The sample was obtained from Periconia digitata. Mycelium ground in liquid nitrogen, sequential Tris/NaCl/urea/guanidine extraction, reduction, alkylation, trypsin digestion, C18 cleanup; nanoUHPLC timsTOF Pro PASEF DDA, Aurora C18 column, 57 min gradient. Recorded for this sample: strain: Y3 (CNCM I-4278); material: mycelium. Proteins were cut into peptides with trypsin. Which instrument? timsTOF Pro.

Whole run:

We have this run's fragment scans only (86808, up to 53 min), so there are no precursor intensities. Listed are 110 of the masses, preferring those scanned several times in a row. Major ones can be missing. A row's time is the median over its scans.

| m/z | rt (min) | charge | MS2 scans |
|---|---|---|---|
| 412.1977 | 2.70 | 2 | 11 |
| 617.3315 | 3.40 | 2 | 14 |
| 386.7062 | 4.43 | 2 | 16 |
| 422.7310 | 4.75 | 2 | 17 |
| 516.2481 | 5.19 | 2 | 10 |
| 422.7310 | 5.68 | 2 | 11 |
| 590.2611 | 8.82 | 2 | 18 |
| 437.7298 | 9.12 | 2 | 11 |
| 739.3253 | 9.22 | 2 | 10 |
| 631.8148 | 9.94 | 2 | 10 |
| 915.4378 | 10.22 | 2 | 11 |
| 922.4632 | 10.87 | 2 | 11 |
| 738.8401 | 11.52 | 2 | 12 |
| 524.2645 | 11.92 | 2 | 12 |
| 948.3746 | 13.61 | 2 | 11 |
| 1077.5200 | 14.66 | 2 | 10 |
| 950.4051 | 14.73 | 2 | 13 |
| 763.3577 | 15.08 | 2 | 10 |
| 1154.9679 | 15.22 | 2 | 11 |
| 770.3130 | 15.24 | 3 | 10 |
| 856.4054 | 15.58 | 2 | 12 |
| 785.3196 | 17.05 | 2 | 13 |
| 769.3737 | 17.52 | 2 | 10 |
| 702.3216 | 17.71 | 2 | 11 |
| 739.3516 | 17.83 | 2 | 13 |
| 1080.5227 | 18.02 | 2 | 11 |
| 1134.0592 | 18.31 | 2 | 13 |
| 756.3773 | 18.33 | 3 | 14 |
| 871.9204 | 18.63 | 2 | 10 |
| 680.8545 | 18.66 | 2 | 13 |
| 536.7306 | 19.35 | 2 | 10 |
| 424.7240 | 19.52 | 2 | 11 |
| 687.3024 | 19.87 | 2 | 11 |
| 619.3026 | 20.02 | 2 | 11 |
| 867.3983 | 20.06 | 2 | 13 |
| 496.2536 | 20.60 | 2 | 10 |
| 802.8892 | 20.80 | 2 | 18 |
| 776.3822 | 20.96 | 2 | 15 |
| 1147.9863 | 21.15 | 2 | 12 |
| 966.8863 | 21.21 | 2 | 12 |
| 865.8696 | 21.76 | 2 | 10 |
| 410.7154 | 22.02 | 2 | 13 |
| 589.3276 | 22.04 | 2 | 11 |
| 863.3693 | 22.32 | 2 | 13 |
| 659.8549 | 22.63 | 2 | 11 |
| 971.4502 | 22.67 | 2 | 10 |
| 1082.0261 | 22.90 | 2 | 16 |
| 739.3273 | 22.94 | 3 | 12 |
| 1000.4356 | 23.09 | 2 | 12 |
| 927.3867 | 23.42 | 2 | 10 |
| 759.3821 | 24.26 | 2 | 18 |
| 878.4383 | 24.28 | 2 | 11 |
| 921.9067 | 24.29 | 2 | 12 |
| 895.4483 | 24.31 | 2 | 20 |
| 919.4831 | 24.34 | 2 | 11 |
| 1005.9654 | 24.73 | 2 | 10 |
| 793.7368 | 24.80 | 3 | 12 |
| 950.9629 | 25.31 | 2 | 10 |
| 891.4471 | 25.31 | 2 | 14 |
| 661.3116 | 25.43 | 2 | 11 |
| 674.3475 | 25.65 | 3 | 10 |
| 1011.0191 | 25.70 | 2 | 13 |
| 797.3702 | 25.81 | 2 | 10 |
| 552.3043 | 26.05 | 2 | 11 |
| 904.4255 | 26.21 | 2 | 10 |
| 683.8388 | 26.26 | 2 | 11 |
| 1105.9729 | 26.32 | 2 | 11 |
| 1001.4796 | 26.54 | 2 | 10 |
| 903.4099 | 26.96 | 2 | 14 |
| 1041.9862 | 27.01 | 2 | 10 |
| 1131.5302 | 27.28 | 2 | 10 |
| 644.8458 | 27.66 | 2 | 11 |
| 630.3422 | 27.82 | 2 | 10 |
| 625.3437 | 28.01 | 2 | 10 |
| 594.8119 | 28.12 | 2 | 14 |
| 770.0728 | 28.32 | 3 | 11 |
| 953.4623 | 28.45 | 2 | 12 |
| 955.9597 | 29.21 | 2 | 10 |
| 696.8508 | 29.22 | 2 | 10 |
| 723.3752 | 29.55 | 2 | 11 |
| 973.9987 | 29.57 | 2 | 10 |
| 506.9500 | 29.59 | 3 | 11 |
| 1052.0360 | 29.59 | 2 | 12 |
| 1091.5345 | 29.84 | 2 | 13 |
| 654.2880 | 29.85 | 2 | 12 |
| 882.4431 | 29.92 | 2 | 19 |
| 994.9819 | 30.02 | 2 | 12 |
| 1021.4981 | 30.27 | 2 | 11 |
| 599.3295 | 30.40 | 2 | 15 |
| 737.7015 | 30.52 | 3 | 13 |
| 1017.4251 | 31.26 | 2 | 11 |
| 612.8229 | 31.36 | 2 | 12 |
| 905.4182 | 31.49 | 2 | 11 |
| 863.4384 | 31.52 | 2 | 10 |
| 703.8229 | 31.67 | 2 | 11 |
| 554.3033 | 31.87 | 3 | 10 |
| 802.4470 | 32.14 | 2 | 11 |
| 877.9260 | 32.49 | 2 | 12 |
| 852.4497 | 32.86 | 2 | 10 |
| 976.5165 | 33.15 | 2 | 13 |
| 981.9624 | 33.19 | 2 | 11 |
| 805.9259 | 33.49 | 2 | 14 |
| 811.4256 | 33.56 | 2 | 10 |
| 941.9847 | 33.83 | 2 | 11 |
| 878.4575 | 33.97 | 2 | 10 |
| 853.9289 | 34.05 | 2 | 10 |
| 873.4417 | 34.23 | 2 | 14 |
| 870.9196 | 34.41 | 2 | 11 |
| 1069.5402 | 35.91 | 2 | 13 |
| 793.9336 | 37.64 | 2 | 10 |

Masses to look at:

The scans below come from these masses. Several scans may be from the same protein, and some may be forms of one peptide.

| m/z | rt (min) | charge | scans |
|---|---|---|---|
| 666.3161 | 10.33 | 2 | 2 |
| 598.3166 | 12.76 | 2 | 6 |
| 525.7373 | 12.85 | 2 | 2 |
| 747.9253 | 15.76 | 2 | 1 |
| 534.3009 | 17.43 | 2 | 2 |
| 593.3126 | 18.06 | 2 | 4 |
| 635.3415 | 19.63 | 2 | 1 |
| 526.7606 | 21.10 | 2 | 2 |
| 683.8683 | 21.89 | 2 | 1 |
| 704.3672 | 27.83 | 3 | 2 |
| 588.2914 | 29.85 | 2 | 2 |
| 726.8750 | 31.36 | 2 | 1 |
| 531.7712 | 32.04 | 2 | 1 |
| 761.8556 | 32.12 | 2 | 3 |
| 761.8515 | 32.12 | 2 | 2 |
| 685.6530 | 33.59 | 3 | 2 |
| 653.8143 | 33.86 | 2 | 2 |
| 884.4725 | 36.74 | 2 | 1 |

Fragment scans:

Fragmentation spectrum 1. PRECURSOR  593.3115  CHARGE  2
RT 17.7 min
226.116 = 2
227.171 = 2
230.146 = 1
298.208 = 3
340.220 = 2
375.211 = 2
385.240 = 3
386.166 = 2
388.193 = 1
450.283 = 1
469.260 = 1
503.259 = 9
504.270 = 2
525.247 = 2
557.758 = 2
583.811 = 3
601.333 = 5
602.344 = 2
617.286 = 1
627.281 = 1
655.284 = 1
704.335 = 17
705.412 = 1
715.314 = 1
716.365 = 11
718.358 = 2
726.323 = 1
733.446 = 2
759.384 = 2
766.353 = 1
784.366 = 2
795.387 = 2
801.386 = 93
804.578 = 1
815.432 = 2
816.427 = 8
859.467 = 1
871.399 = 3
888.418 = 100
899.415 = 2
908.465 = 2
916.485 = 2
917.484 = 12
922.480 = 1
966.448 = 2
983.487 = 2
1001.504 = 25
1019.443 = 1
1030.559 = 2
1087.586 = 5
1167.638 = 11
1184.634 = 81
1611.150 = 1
Candidate peptides:
  ALISPSNPQMK: very strong
Fragment assignments: 503.26 y4+; 704.34 y6+; 801.39 y7+; 888.42 y8+; 1001.50 y9+; 298.21 b3+; 385.24 b4+; 908.47 b9+; 784.37 y7-NH3+; 871.40 y8-NH3+; 983.49 y9-H2O+; 226.12 int PQ; 386.17 int SPSN; 655.28 int PSNPQM

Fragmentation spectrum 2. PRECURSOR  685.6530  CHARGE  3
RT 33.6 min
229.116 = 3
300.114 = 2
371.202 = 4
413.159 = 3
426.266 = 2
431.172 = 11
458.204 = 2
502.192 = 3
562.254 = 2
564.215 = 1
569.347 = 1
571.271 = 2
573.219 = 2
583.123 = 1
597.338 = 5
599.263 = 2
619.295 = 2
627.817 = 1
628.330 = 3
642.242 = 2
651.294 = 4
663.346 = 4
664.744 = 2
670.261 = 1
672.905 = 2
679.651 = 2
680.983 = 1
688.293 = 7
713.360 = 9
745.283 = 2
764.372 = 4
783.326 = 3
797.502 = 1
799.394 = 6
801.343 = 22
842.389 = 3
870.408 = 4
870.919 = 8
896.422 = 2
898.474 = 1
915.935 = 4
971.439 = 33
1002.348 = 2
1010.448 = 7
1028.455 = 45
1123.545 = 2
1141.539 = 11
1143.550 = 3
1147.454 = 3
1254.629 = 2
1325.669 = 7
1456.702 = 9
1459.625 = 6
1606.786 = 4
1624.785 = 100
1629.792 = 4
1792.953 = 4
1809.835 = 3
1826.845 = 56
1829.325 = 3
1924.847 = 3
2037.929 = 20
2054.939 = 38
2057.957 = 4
Candidate peptides:
  LDSDPAMALLGEEDNLSHK: very strong
Fragment assignments: 371.20 y3+; 713.36 y6+; 842.39 y7+; 971.44 y8+; 1028.46 y9+; 1141.54 y10+; 571.27 y10++; 1254.63 y11+; 627.82 y11++; 1325.67 y12+; 663.35 y12++; 1456.70 y13+; 764.37 y14++; 1624.79 y15+; 870.41 y16++; 1826.85 y17+; 229.12 b2+; 431.17 b4+; 599.26 b6+; 801.34 b8+; 1010.45 y9-H2O+; 1123.55 y10-H2O+; 619.30 y11-NH3++; 1606.79 y15-H2O+; 1809.84 y17-NH3+; 1924.85 y18-NH3+; 413.16 b4-H2O+; 783.33 b8-H2O+; 896.42 b9-H2O+; 679.65 p-H2O+++; 597.34 int PAMALL

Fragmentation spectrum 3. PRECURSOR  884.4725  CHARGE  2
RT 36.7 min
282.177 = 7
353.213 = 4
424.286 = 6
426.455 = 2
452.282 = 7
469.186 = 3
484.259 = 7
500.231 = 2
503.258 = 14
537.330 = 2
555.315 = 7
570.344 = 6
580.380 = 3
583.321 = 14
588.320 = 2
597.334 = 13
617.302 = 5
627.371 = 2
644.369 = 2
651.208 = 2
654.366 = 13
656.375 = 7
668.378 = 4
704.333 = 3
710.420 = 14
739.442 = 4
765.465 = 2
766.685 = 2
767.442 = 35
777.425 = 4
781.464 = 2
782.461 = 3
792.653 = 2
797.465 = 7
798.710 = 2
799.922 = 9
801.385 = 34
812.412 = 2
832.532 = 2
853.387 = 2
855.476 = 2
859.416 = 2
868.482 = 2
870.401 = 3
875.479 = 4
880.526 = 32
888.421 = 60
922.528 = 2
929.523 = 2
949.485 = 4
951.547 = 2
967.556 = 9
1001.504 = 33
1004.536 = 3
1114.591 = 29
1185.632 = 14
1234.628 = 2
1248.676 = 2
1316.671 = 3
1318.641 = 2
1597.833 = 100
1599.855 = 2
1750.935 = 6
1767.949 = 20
Compared with scan 1, the neutral mass is about 582.32 Da heavier. The peaks in common include scan 1's y4+, y6+, y7+, y8+ and y9+. Moved by the same mass: that scan's b3+ to 880.53 (b9+ here), b4+ to 967.56 (b10+ here).
Candidate peptides:
  AVPLAMALISPSNPQMK: very strong
Fragment assignments: 503.26 y4+; 617.30 y5+; 704.33 y6+; 801.39 y7+; 888.42 y8+; 1001.50 y9+; 1114.59 y10+; 1185.63 y11+; 1316.67 y12+; 1597.83 y15+; 452.28 b5+; 583.32 b6+; 654.37 b7+; 767.44 b8+; 880.53 b9+; 967.56 b10+; 870.40 y8-H2O+; 1248.68 b13-NH3+; 424.29 a5+; 875.48 p-H2O++; 282.18 int PLA; 597.33 int PLAMAL

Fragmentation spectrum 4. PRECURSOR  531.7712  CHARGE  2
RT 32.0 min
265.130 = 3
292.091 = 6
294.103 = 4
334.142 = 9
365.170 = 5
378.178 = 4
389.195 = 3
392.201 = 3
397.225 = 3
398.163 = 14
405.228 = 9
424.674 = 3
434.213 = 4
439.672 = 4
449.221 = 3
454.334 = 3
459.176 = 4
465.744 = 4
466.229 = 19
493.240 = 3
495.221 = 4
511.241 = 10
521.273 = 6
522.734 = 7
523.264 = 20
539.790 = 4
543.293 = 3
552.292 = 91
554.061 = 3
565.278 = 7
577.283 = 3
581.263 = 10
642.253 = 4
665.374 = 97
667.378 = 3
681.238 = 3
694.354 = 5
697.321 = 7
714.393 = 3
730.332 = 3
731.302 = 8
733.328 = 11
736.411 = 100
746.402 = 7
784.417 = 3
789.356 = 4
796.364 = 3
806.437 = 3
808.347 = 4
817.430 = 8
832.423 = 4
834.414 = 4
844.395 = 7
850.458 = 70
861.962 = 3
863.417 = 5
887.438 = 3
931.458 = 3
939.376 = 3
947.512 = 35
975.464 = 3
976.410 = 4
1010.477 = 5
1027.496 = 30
Candidate peptides:
  DPNALFMVR: very strong
Fragment assignments: 405.23 y3+; 552.29 y4+; 665.37 y5+; 736.41 y6+; 850.46 y7+; 947.51 y8+; 398.16 b4+; 511.24 b5+; 789.36 b7+; 465.74 y8-NH3++; 493.24 b5-H2O+; 523.26 p-NH3++

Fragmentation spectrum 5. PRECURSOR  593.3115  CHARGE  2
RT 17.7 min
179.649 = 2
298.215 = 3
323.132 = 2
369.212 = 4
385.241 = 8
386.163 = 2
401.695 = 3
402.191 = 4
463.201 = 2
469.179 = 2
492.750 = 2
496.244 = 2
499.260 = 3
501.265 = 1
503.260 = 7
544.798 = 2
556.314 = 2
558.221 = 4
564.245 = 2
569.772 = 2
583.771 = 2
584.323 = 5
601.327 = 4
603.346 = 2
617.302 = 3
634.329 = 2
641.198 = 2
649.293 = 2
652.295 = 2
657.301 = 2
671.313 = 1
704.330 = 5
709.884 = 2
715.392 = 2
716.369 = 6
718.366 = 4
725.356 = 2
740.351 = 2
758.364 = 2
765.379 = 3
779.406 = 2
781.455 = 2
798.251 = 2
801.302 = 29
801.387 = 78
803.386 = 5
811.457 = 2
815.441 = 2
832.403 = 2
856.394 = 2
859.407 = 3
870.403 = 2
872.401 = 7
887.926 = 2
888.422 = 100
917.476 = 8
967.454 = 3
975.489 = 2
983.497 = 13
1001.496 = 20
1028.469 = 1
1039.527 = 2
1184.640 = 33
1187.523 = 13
Same precursor as scan 1 and at about the same time. Recurring here: scan 1's b3+, b4+, y4+, y6+, y7+, y8+ and y9+.
Candidate peptides:
  ALISPSNPQMK: very strong
Fragment assignments: 503.26 y4+; 617.30 y5+; 704.33 y6+; 801.39 y7+; 888.42 y8+; 1001.50 y9+; 501.27 y9++; 298.22 b3+; 385.24 b4+; 1039.53 b10+; 870.40 y8-H2O+; 983.50 y9-H2O+; 492.75 y9-NH3++; 584.32 p-H2O++; 386.16 int SPSN

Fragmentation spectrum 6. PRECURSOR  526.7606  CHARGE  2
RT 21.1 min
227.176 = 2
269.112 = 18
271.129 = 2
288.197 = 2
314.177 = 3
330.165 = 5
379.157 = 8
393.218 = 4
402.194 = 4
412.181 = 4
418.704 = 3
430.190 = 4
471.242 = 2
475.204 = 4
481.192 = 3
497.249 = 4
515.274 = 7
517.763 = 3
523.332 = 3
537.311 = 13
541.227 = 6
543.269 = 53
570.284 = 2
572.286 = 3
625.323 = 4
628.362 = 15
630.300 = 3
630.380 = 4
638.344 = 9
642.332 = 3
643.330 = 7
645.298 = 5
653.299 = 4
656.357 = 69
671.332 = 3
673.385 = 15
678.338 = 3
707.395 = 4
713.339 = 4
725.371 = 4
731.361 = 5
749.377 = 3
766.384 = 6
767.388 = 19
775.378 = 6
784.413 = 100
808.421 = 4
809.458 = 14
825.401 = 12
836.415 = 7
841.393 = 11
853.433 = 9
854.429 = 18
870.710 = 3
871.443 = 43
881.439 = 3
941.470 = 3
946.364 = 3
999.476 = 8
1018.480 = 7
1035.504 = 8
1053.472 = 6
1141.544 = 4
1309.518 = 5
Candidate peptides:
  KGDELLQSY: very strong
Fragment assignments: 269.11 y2+; 430.19 b4+; 543.27 b5+; 656.36 b6+; 784.41 b7+; 871.44 b8+; 379.16 y3-H2O+; 412.18 b4-H2O+; 638.34 b6-H2O+; 767.39 b7-NH3+; 853.43 b8-H2O+; 854.43 b8-NH3+; 402.19 a4+; 628.36 a6+; 517.76 p-H2O++; 471.24 int DELL

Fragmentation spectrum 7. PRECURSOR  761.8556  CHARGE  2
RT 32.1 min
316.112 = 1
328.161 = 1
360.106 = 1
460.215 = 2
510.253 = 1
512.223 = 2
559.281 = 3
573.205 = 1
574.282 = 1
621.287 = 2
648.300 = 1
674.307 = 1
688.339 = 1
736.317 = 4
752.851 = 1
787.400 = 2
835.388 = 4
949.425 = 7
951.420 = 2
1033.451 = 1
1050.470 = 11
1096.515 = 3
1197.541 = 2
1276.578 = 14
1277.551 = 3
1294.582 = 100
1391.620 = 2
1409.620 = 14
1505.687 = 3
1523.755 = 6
Candidate peptides:
  IDPFTNVDEDMVK: very strong
Fragment assignments: 621.29 y5+; 736.32 y6+; 835.39 y7+; 949.43 y8+; 1050.47 y9+; 1197.54 y10+; 1294.58 y11+; 1409.62 y12+; 574.28 b5+; 688.34 b6+; 787.40 b7+; 1277.55 b11+; 1033.45 y9-NH3+; 1276.58 y11-H2O+; 1391.62 y12-H2O+; 752.85 p-H2O++; 460.22 int PFTN; 559.28 int PFTNV; 674.31 int PFTNVD

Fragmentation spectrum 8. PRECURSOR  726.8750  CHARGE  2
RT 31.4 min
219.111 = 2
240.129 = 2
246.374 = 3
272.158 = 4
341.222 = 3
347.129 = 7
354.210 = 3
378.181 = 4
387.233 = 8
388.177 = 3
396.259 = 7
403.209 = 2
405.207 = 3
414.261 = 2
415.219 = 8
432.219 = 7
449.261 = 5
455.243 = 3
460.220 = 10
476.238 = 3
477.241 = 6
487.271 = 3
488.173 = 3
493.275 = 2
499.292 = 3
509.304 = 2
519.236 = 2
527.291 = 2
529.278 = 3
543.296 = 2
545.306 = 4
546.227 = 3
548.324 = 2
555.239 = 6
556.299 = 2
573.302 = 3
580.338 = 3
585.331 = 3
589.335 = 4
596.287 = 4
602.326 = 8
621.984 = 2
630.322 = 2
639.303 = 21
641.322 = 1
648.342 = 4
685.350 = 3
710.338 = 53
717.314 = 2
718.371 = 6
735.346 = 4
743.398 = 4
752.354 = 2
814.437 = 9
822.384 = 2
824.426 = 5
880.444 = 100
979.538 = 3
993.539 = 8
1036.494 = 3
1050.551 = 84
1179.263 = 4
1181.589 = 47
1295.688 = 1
Candidate peptides:
  SAIMGLGLAYAGSNK: very strong
Fragment assignments: 405.21 y4+; 476.24 y5+; 639.30 y6+; 710.34 y7+; 880.44 y9+; 993.54 y10+; 1050.55 y11+; 1181.59 y12+; 272.16 b3+; 460.22 b5+; 573.30 b6+; 630.32 b7+; 743.40 b8+; 814.44 b9+; 388.18 y4-NH3+; 403.21 y8-H2O++; 432.22 y9-NH3++; 545.31 a6+; 602.33 a7+; 718.37 p-NH3++

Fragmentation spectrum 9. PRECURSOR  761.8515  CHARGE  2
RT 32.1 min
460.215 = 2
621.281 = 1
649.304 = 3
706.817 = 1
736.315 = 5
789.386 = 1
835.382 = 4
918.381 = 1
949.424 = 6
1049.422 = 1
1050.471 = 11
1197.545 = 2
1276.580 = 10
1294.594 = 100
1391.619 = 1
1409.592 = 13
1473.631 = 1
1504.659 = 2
Same precursor as scan 7 and at about the same time. The peaks in common include scan 7's y6+, y7+, y8+, y9+, y10+ and y11+.
Candidate peptides:
  IDPFTNVDEDMVK: very strong
Fragment assignments: 736.32 y6+; 835.38 y7+; 949.42 y8+; 1050.47 y9+; 1197.55 y10+; 1294.59 y11+; 1276.58 y11-H2O+; 1391.62 y12-H2O+; 460.22 int PFTN

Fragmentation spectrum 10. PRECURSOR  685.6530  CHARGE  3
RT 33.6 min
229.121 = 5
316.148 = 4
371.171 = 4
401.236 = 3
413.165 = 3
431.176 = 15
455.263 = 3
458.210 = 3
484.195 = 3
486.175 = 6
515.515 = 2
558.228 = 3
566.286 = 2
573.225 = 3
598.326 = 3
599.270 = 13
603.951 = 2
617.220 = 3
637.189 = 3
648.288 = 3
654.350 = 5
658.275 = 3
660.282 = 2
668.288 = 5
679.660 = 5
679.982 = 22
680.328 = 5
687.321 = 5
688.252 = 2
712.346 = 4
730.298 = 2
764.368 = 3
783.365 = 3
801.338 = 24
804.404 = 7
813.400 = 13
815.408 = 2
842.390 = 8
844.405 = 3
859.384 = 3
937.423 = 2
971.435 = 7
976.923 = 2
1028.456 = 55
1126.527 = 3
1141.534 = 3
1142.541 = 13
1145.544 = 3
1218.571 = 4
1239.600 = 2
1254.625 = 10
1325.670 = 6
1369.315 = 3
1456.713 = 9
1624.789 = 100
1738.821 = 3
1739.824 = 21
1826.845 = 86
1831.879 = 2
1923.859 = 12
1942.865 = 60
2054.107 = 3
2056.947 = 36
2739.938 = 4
The same precursor as scan 2 and at about the same time. Recurring here: scan 2's y9+, y10+, y11+, y12+, y13+, y14++, y15+ and y17+.
Candidate peptides:
  LDSDPAMALLGEEDNLSHK: very strong
Fragment assignments: 598.33 y5+; 842.39 y7+; 971.44 y8+; 1028.46 y9+; 1141.53 y10+; 1254.63 y11+; 1325.67 y12+; 1456.71 y13+; 764.37 y14++; 1624.79 y15+; 1739.82 y16+; 1826.85 y17+; 229.12 b2+; 316.15 b3+; 431.18 b4+; 599.27 b6+; 730.30 b7+; 801.34 b8+; 804.40 y15-NH3++; 1923.86 y18-H2O+; 413.17 b4-H2O+; 679.66 p-H2O+++; 679.98 p-NH3+++; 371.17 int PAMA

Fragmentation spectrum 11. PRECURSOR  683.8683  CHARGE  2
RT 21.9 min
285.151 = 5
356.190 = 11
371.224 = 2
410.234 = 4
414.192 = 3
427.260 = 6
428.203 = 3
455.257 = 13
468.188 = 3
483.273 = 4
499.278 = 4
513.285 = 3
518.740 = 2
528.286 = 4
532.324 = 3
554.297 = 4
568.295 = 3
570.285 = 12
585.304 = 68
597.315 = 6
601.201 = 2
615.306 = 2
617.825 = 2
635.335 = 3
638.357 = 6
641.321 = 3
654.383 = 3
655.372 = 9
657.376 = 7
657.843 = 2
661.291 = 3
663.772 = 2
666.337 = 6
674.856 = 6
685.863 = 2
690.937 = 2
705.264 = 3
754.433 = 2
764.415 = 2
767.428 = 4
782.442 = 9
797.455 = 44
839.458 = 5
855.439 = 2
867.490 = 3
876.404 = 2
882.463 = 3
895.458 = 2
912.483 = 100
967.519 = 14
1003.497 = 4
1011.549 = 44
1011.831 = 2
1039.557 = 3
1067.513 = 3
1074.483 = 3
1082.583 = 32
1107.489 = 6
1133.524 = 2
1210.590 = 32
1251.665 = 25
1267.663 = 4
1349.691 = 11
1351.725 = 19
Candidate peptides:
  VGQAVDIVGQAGRP: very strong
Fragment assignments: 528.29 y5+; 585.30 y6+; 797.46 y8+; 912.48 y9+; 1011.55 y10+; 1082.58 y11+; 1267.66 y13+; 285.15 b3+; 356.19 b4+; 455.26 b5+; 570.29 b6+; 782.44 b8+; 839.46 b9+; 967.52 b10+; 1251.67 b13+; 895.46 y9-NH3+; 597.32 y12-NH3++; 666.34 b7-NH3+; 764.42 b8-H2O+; 617.83 b13-NH3++; 427.26 a5+; 674.86 p-H2O++; 414.19 int QAVD

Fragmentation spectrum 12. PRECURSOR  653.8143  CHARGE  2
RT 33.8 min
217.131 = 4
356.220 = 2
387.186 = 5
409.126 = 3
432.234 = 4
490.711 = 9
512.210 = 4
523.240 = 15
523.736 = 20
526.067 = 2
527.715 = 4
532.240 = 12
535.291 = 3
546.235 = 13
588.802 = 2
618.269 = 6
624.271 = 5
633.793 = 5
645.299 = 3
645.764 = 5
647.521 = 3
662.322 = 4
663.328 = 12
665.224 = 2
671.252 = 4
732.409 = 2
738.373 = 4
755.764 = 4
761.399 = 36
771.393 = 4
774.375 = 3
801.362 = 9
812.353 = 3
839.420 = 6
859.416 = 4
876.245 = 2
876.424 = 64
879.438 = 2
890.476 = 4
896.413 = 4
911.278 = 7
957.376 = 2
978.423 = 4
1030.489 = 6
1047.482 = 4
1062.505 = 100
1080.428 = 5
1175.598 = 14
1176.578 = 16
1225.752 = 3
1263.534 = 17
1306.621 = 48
Candidate peptides:
  MLWDVETGLDK: very strong
Fragment assignments: 761.40 y7+; 876.42 y8+; 1062.51 y9+; 1175.60 y10+; 546.24 b4+; 645.30 b5+; 523.24 y9-NH3++; 1306.62 p+; 387.19 int VETG

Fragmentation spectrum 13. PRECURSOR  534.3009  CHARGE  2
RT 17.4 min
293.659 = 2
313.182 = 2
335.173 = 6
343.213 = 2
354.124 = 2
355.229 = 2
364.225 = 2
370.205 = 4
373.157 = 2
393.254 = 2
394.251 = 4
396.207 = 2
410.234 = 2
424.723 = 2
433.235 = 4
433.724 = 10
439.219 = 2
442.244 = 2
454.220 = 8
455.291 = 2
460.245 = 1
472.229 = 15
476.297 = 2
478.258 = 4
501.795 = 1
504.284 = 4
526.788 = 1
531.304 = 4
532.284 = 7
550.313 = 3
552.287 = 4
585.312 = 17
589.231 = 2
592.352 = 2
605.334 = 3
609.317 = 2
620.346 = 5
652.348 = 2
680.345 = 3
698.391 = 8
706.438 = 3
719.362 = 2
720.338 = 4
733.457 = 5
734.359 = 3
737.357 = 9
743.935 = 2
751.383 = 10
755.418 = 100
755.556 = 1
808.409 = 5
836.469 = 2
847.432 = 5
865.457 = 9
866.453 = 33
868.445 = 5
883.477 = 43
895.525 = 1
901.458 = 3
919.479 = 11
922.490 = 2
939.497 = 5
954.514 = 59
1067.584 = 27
Candidate peptides:
  IAQGLLHMGK: very strong
Fragment assignments: 335.17 y3+; 472.23 y4+; 585.31 y5+; 698.39 y6+; 755.42 y7+; 883.48 y8+; 442.24 y8++; 954.51 y9+; 313.18 b3+; 370.21 b4+; 454.22 y4-H2O+; 866.45 y8-NH3+; 433.72 y8-NH3++; 847.43 b8-NH3+

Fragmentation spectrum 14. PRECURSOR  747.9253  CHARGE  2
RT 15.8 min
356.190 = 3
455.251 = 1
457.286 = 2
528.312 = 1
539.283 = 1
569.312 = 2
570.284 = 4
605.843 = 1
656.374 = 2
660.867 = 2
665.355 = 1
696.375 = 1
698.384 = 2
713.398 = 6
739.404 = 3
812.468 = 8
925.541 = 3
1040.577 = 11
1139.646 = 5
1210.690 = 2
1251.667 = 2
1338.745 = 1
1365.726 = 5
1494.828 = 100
Compared with scan 11, this peptide measures about 128.11 Da heavier. The peaks in common include that scan's b4+, b5+, b6+ and b13+. Moved by the same mass: that scan's y9+ to 1040.58 (y10+ here), y10+ to 1139.65 (y11+ here), y11+ to 1210.69 (y12+ here).
Candidate peptides:
  VGQAVDIVGQAGRPK: strong
Fragment assignments: 457.29 y4+; 656.37 y6+; 713.40 y7+; 812.47 y8+; 925.54 y9+; 1040.58 y10+; 1139.65 y11+; 1210.69 y12+; 605.84 y12++; 1338.75 y13+; 698.38 y14++; 356.19 b4+; 455.25 b5+; 570.28 b6+; 1251.67 b13+; 696.38 y7-NH3+; 660.87 y13-H2O++; 665.36 b7-H2O+; 739.40 p-NH3++; 1494.83 p+

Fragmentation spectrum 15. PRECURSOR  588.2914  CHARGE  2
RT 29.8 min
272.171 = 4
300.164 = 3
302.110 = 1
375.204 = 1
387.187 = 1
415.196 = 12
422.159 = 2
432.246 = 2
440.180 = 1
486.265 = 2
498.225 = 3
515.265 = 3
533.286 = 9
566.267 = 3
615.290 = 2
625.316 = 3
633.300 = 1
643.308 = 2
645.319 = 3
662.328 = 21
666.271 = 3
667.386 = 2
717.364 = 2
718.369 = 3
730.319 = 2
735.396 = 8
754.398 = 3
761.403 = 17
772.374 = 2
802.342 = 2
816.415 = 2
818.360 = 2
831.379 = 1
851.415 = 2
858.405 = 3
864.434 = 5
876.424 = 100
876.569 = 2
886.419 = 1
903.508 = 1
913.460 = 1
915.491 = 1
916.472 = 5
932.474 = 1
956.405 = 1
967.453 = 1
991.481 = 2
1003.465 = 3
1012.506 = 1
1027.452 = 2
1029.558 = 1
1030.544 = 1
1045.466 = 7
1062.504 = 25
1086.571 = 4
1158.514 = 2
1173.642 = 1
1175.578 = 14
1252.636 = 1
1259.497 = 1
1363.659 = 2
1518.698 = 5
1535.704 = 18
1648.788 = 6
Relative to scan 12, this peptide measures about 131.05 Da lighter. The peaks in common include scan 12's y7+, y8+ and y9+. Moved by the same mass: that scan's b4+ to 415.20 (b3+ here).
Candidate peptides:
  LWDVETGLDK: very strong
Fragment assignments: 432.25 y4+; 533.29 y5+; 662.33 y6+; 761.40 y7+; 876.42 y8+; 1062.50 y9+; 415.20 b3+; 643.31 b5+; 645.32 y6-NH3+; 858.41 y8-H2O+; 1045.47 y9-NH3+; 272.17 a2+; 302.11 int WD; 387.19 int VETG

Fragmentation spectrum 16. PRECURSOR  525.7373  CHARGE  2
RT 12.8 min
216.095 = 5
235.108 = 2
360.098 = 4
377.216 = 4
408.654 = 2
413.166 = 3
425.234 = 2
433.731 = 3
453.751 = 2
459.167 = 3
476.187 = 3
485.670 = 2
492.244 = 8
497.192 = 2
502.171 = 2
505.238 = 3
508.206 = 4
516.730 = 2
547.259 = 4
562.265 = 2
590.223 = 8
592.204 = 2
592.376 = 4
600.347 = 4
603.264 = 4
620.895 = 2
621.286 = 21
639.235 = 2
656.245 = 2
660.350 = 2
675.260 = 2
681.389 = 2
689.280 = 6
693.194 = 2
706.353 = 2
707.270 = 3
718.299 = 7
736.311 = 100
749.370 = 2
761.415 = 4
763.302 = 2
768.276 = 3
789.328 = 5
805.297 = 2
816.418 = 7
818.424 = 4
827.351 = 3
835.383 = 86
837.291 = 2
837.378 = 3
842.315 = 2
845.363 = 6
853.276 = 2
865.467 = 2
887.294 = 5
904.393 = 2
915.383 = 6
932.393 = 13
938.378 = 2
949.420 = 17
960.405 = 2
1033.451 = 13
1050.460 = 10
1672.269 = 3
Compared with scan 9, this peptide measures about 472.23 Da lighter. Recurring here: that scan's y6+, y7+ and y8+.
Candidate peptides:
  TNVDEDMVK: very strong
Fragment assignments: 377.22 y3+; 492.24 y4+; 621.29 y5+; 736.31 y6+; 835.38 y7+; 949.42 y8+; 216.10 b2+; 805.30 b7+; 718.30 y6-H2O+; 932.39 y8-NH3+; 413.17 b4-NH3+; 656.25 b6-H2O+; 516.73 p-H2O++; 1050.46 p+; 360.10 int DED; 459.17 int VDED

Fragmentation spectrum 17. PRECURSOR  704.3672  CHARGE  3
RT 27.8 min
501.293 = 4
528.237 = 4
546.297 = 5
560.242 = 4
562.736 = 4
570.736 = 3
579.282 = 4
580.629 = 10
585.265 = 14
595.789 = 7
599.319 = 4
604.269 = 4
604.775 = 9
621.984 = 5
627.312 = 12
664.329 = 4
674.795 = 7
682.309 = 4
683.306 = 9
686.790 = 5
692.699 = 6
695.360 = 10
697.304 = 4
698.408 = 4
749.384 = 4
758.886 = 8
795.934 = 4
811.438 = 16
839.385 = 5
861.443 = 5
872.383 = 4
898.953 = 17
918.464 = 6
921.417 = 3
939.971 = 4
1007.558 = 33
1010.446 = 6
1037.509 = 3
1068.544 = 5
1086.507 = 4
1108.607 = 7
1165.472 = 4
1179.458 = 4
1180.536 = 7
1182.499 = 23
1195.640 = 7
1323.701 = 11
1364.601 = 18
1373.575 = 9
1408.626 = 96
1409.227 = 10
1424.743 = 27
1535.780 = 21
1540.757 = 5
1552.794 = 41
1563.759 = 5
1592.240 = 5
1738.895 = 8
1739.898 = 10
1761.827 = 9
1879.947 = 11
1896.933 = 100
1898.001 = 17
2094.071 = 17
Candidate peptides:
  TITGWQTQSTPVLLSHGER: very strong
Fragment assignments: 585.27 y5+; 811.44 y7+; 1007.56 y9+; 1108.61 y10+; 1195.64 y11+; 1323.70 y12+; 1424.74 y13+; 1552.79 y14+; 1738.90 y15+; 1896.93 y17+; 546.30 y10-NH3++; 1535.78 y14-NH3+; 861.44 y15-NH3++; 1879.95 y17-NH3+; 939.97 y17-H2O++; 1086.51 b10-H2O+; 1739.90 y15+ isotope

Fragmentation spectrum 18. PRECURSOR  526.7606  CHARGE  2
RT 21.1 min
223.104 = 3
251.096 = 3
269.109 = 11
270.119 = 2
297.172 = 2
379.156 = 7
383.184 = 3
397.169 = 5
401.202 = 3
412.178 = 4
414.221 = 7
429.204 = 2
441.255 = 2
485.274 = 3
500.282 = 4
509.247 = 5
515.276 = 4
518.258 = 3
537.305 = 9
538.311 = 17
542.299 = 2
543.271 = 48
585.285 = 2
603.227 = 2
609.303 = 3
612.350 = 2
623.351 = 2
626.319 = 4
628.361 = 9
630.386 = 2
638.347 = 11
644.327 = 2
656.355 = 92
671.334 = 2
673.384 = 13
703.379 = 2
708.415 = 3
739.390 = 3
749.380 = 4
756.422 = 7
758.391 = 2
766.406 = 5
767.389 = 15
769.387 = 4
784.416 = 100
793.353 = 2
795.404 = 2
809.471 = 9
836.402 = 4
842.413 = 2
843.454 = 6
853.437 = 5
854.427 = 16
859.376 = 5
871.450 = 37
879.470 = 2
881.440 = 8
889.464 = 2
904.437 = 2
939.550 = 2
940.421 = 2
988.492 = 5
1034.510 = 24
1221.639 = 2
The same precursor as scan 6 and at about the same time. The peaks in common include that scan's b5+, b6+, b7+, b8+ and y2+.
Candidate peptides:
  KGDELLQSY: very strong
Fragment assignments: 269.11 y2+; 397.17 y3+; 623.35 y5+; 543.27 b5+; 656.36 b6+; 784.42 b7+; 871.45 b8+; 251.10 y2-H2O+; 379.16 y3-H2O+; 412.18 b4-H2O+; 638.35 b6-H2O+; 766.41 b7-H2O+; 767.39 b7-NH3+; 853.44 b8-H2O+; 854.43 b8-NH3+; 515.28 a5+; 628.36 a6+; 756.42 a7+; 843.45 a8+; 518.26 p-NH3++

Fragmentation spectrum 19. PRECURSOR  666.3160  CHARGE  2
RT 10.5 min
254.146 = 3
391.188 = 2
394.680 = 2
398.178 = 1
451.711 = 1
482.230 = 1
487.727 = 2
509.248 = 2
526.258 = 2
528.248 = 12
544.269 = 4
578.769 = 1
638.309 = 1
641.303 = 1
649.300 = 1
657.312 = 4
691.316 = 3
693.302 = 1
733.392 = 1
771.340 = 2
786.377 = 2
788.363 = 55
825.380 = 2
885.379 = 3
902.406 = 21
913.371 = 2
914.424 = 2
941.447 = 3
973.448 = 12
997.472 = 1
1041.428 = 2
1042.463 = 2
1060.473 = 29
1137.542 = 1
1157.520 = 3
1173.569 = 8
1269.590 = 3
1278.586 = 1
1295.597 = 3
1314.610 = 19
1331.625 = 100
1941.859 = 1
Candidate peptides:
  GTLSANPYHTDR: very strong
Fragment assignments: 391.19 y3+; 528.25 y4+; 691.32 y5+; 788.36 y6+; 902.41 y7+; 451.71 y7++; 973.45 y8+; 1060.47 y9+; 1173.57 y10+; 544.27 b6+; 941.45 b9+; 1157.52 b11+; 771.34 y6-NH3+; 885.38 y7-NH3+; 1042.46 y9-H2O+; 578.77 y10-NH3++; 254.15 b3-H2O+; 526.26 b6-H2O+; 786.38 b8-H2O+; 657.31 p-H2O++; 1331.63 p+; 398.18 int PYH

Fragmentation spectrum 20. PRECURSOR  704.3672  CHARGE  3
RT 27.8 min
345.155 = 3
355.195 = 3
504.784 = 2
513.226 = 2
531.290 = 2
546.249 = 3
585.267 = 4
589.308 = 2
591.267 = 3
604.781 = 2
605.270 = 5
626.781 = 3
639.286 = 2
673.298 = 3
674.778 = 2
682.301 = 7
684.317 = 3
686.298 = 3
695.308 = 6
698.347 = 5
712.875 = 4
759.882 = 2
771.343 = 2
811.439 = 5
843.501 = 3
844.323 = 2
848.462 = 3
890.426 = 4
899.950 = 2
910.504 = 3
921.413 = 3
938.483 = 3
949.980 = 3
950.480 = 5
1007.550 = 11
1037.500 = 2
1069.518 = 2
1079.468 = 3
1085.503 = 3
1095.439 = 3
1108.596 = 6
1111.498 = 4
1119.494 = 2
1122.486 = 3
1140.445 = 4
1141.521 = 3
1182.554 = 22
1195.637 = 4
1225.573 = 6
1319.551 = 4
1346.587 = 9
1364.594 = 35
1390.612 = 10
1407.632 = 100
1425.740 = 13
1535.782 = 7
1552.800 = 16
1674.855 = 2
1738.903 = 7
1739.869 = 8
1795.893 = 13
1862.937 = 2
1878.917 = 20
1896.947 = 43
The same precursor as scan 17 and at about the same time. The peaks in common include scan 17's y5+, y7+, y9+, y10+, y11+, y14+, y15+ and y17+.
Candidate peptides:
  TITGWQTQSTPVLLSHGER: very strong
Fragment assignments: 585.27 y5+; 698.35 y6+; 811.44 y7+; 910.50 y8+; 1007.55 y9+; 1108.60 y10+; 1195.64 y11+; 712.88 y13++; 1552.80 y14+; 1738.90 y15+; 1795.89 y16+; 1896.95 y17+; 589.31 y11-H2O++; 1535.78 y14-NH3+; 1878.92 y17-H2O+; 355.20 b4-H2O+; 345.16 int TGW

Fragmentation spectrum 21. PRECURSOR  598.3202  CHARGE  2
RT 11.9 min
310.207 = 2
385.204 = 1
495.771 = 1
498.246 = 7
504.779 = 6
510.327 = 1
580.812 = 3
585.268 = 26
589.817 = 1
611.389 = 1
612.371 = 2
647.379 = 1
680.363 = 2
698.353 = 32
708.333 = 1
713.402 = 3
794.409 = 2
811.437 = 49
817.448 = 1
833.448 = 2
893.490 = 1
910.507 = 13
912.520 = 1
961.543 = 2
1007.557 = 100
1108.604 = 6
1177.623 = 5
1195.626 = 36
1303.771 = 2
Against scan 17, this peptide measures about 915.45 Da lighter. Recurring here: scan 17's y5+, y7+, y9+ and y10+.
Candidate peptides:
  STPVLLSHGER: very strong
Fragment assignments: 585.27 y5+; 698.35 y6+; 811.44 y7+; 910.51 y8+; 1007.56 y9+; 1108.60 y10+; 385.20 b4+; 794.41 y7-NH3+; 495.77 y9-NH3++; 817.45 b8-H2O+; 510.33 int PVLLS; 647.38 int PVLLSH

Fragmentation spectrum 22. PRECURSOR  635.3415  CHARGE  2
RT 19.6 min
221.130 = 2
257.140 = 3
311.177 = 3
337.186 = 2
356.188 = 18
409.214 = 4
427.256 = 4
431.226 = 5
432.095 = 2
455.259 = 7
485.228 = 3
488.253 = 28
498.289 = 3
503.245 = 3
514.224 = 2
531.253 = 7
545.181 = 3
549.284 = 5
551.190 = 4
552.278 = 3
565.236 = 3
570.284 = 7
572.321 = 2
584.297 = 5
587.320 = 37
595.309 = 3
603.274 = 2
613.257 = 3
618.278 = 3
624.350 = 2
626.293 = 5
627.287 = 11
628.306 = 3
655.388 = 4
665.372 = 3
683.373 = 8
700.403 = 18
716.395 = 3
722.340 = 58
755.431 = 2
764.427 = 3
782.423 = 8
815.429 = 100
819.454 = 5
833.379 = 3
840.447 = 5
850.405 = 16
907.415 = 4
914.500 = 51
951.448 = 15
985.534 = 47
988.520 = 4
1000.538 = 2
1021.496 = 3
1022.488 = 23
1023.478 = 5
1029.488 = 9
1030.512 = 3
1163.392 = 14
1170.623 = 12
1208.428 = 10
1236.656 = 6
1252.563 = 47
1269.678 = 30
Relative to scan 11, this peptide measures about 97.05 Da lighter. The peaks in common include that scan's b4+, b5+ and b6+. Moved by the same mass: that scan's y6+ to 488.25 (y5+ here), y8+ to 700.40 (y7+ here), y9+ to 815.43 (y8+ here), y10+ to 914.50 (y9+ here), y11+ to 985.53 (y10+ here).
Candidate peptides:
  VGQAVDIVGQAGR: very strong
Fragment assignments: 488.25 y5+; 587.32 y6+; 700.40 y7+; 815.43 y8+; 914.50 y9+; 985.53 y10+; 1170.62 y12+; 356.19 b4+; 455.26 b5+; 570.28 b6+; 683.37 b7+; 552.28 b6-H2O+; 764.43 b8-H2O+; 1269.68 p+

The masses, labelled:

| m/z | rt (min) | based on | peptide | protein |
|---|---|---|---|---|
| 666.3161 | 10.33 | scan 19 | GTLSANPYHTDR | 26S proteasome regulatory subunit RPN1 (A0A9W4USK7) |
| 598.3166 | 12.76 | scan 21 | STPVLLSHGER | 26S proteasome regulatory subunit RPN1 (A0A9W4USK7) |
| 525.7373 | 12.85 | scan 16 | TNVDEDMVK | 26S proteasome regulatory subunit RPN1 (A0A9W4USK7) |
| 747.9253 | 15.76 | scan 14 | VGQAVDIVGQAGRPK | 26S proteasome regulatory subunit RPN1 (A0A9W4USK7) |
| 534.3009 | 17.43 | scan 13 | IAQGLLHMGK | 26S proteasome regulatory subunit RPN1 (A0A9W4USK7) |
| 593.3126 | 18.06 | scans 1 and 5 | ALISPSNPQMK | 26S proteasome regulatory subunit RPN1 (A0A9W4USK7) |
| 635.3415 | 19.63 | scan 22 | VGQAVDIVGQAGR | 26S proteasome regulatory subunit RPN1 (A0A9W4USK7) |
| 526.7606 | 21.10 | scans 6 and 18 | KGDELLQSY | 26S proteasome regulatory subunit RPN1 (A0A9W4USK7) |
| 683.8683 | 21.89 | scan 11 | VGQAVDIVGQAGRP | 26S proteasome regulatory subunit RPN1 (A0A9W4USK7) |
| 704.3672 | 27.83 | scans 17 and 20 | TITGWQTQSTPVLLSHGER | 26S proteasome regulatory subunit RPN1 (A0A9W4USK7) |
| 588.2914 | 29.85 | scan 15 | LWDVETGLDK | 26S proteasome regulatory subunit RPN1 (A0A9W4USK7) |
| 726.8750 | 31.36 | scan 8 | SAIMGLGLAYAGSNK | 26S proteasome regulatory subunit RPN1 (A0A9W4USK7) |
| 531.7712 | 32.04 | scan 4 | DPNALFMVR | 26S proteasome regulatory subunit RPN1 (A0A9W4USK7) |
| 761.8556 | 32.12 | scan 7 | IDPFTNVDEDMVK | 26S proteasome regulatory subunit RPN1 (A0A9W4USK7) |
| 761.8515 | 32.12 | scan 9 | IDPFTNVDEDMVK | 26S proteasome regulatory subunit RPN1 (A0A9W4USK7) |
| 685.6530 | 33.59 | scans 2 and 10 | LDSDPAMALLGEEDNLSHK | 26S proteasome regulatory subunit RPN1 (A0A9W4USK7) |
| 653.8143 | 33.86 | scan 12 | MLWDVETGLDK | 26S proteasome regulatory subunit RPN1 (A0A9W4USK7) |
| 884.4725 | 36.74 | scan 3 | AVPLAMALISPSNPQMK | 26S proteasome regulatory subunit RPN1 (A0A9W4USK7) |

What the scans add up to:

- Scans 1, 2, 3, 4, 5, 6, 7, 8, 9, 10, 11, 12, 13, 14, 15, 16, 17, 18, 19, 20, 21 and 22: 17 peptides of 26S proteasome regulatory subunit RPN1 (PDIGIT_LOCUS15498, A0A9W4USK7). These scans cover residues 423-446, 462-480, 487-501, 636-644, 681-697, 747-777 and 838-871 of its 904 residues.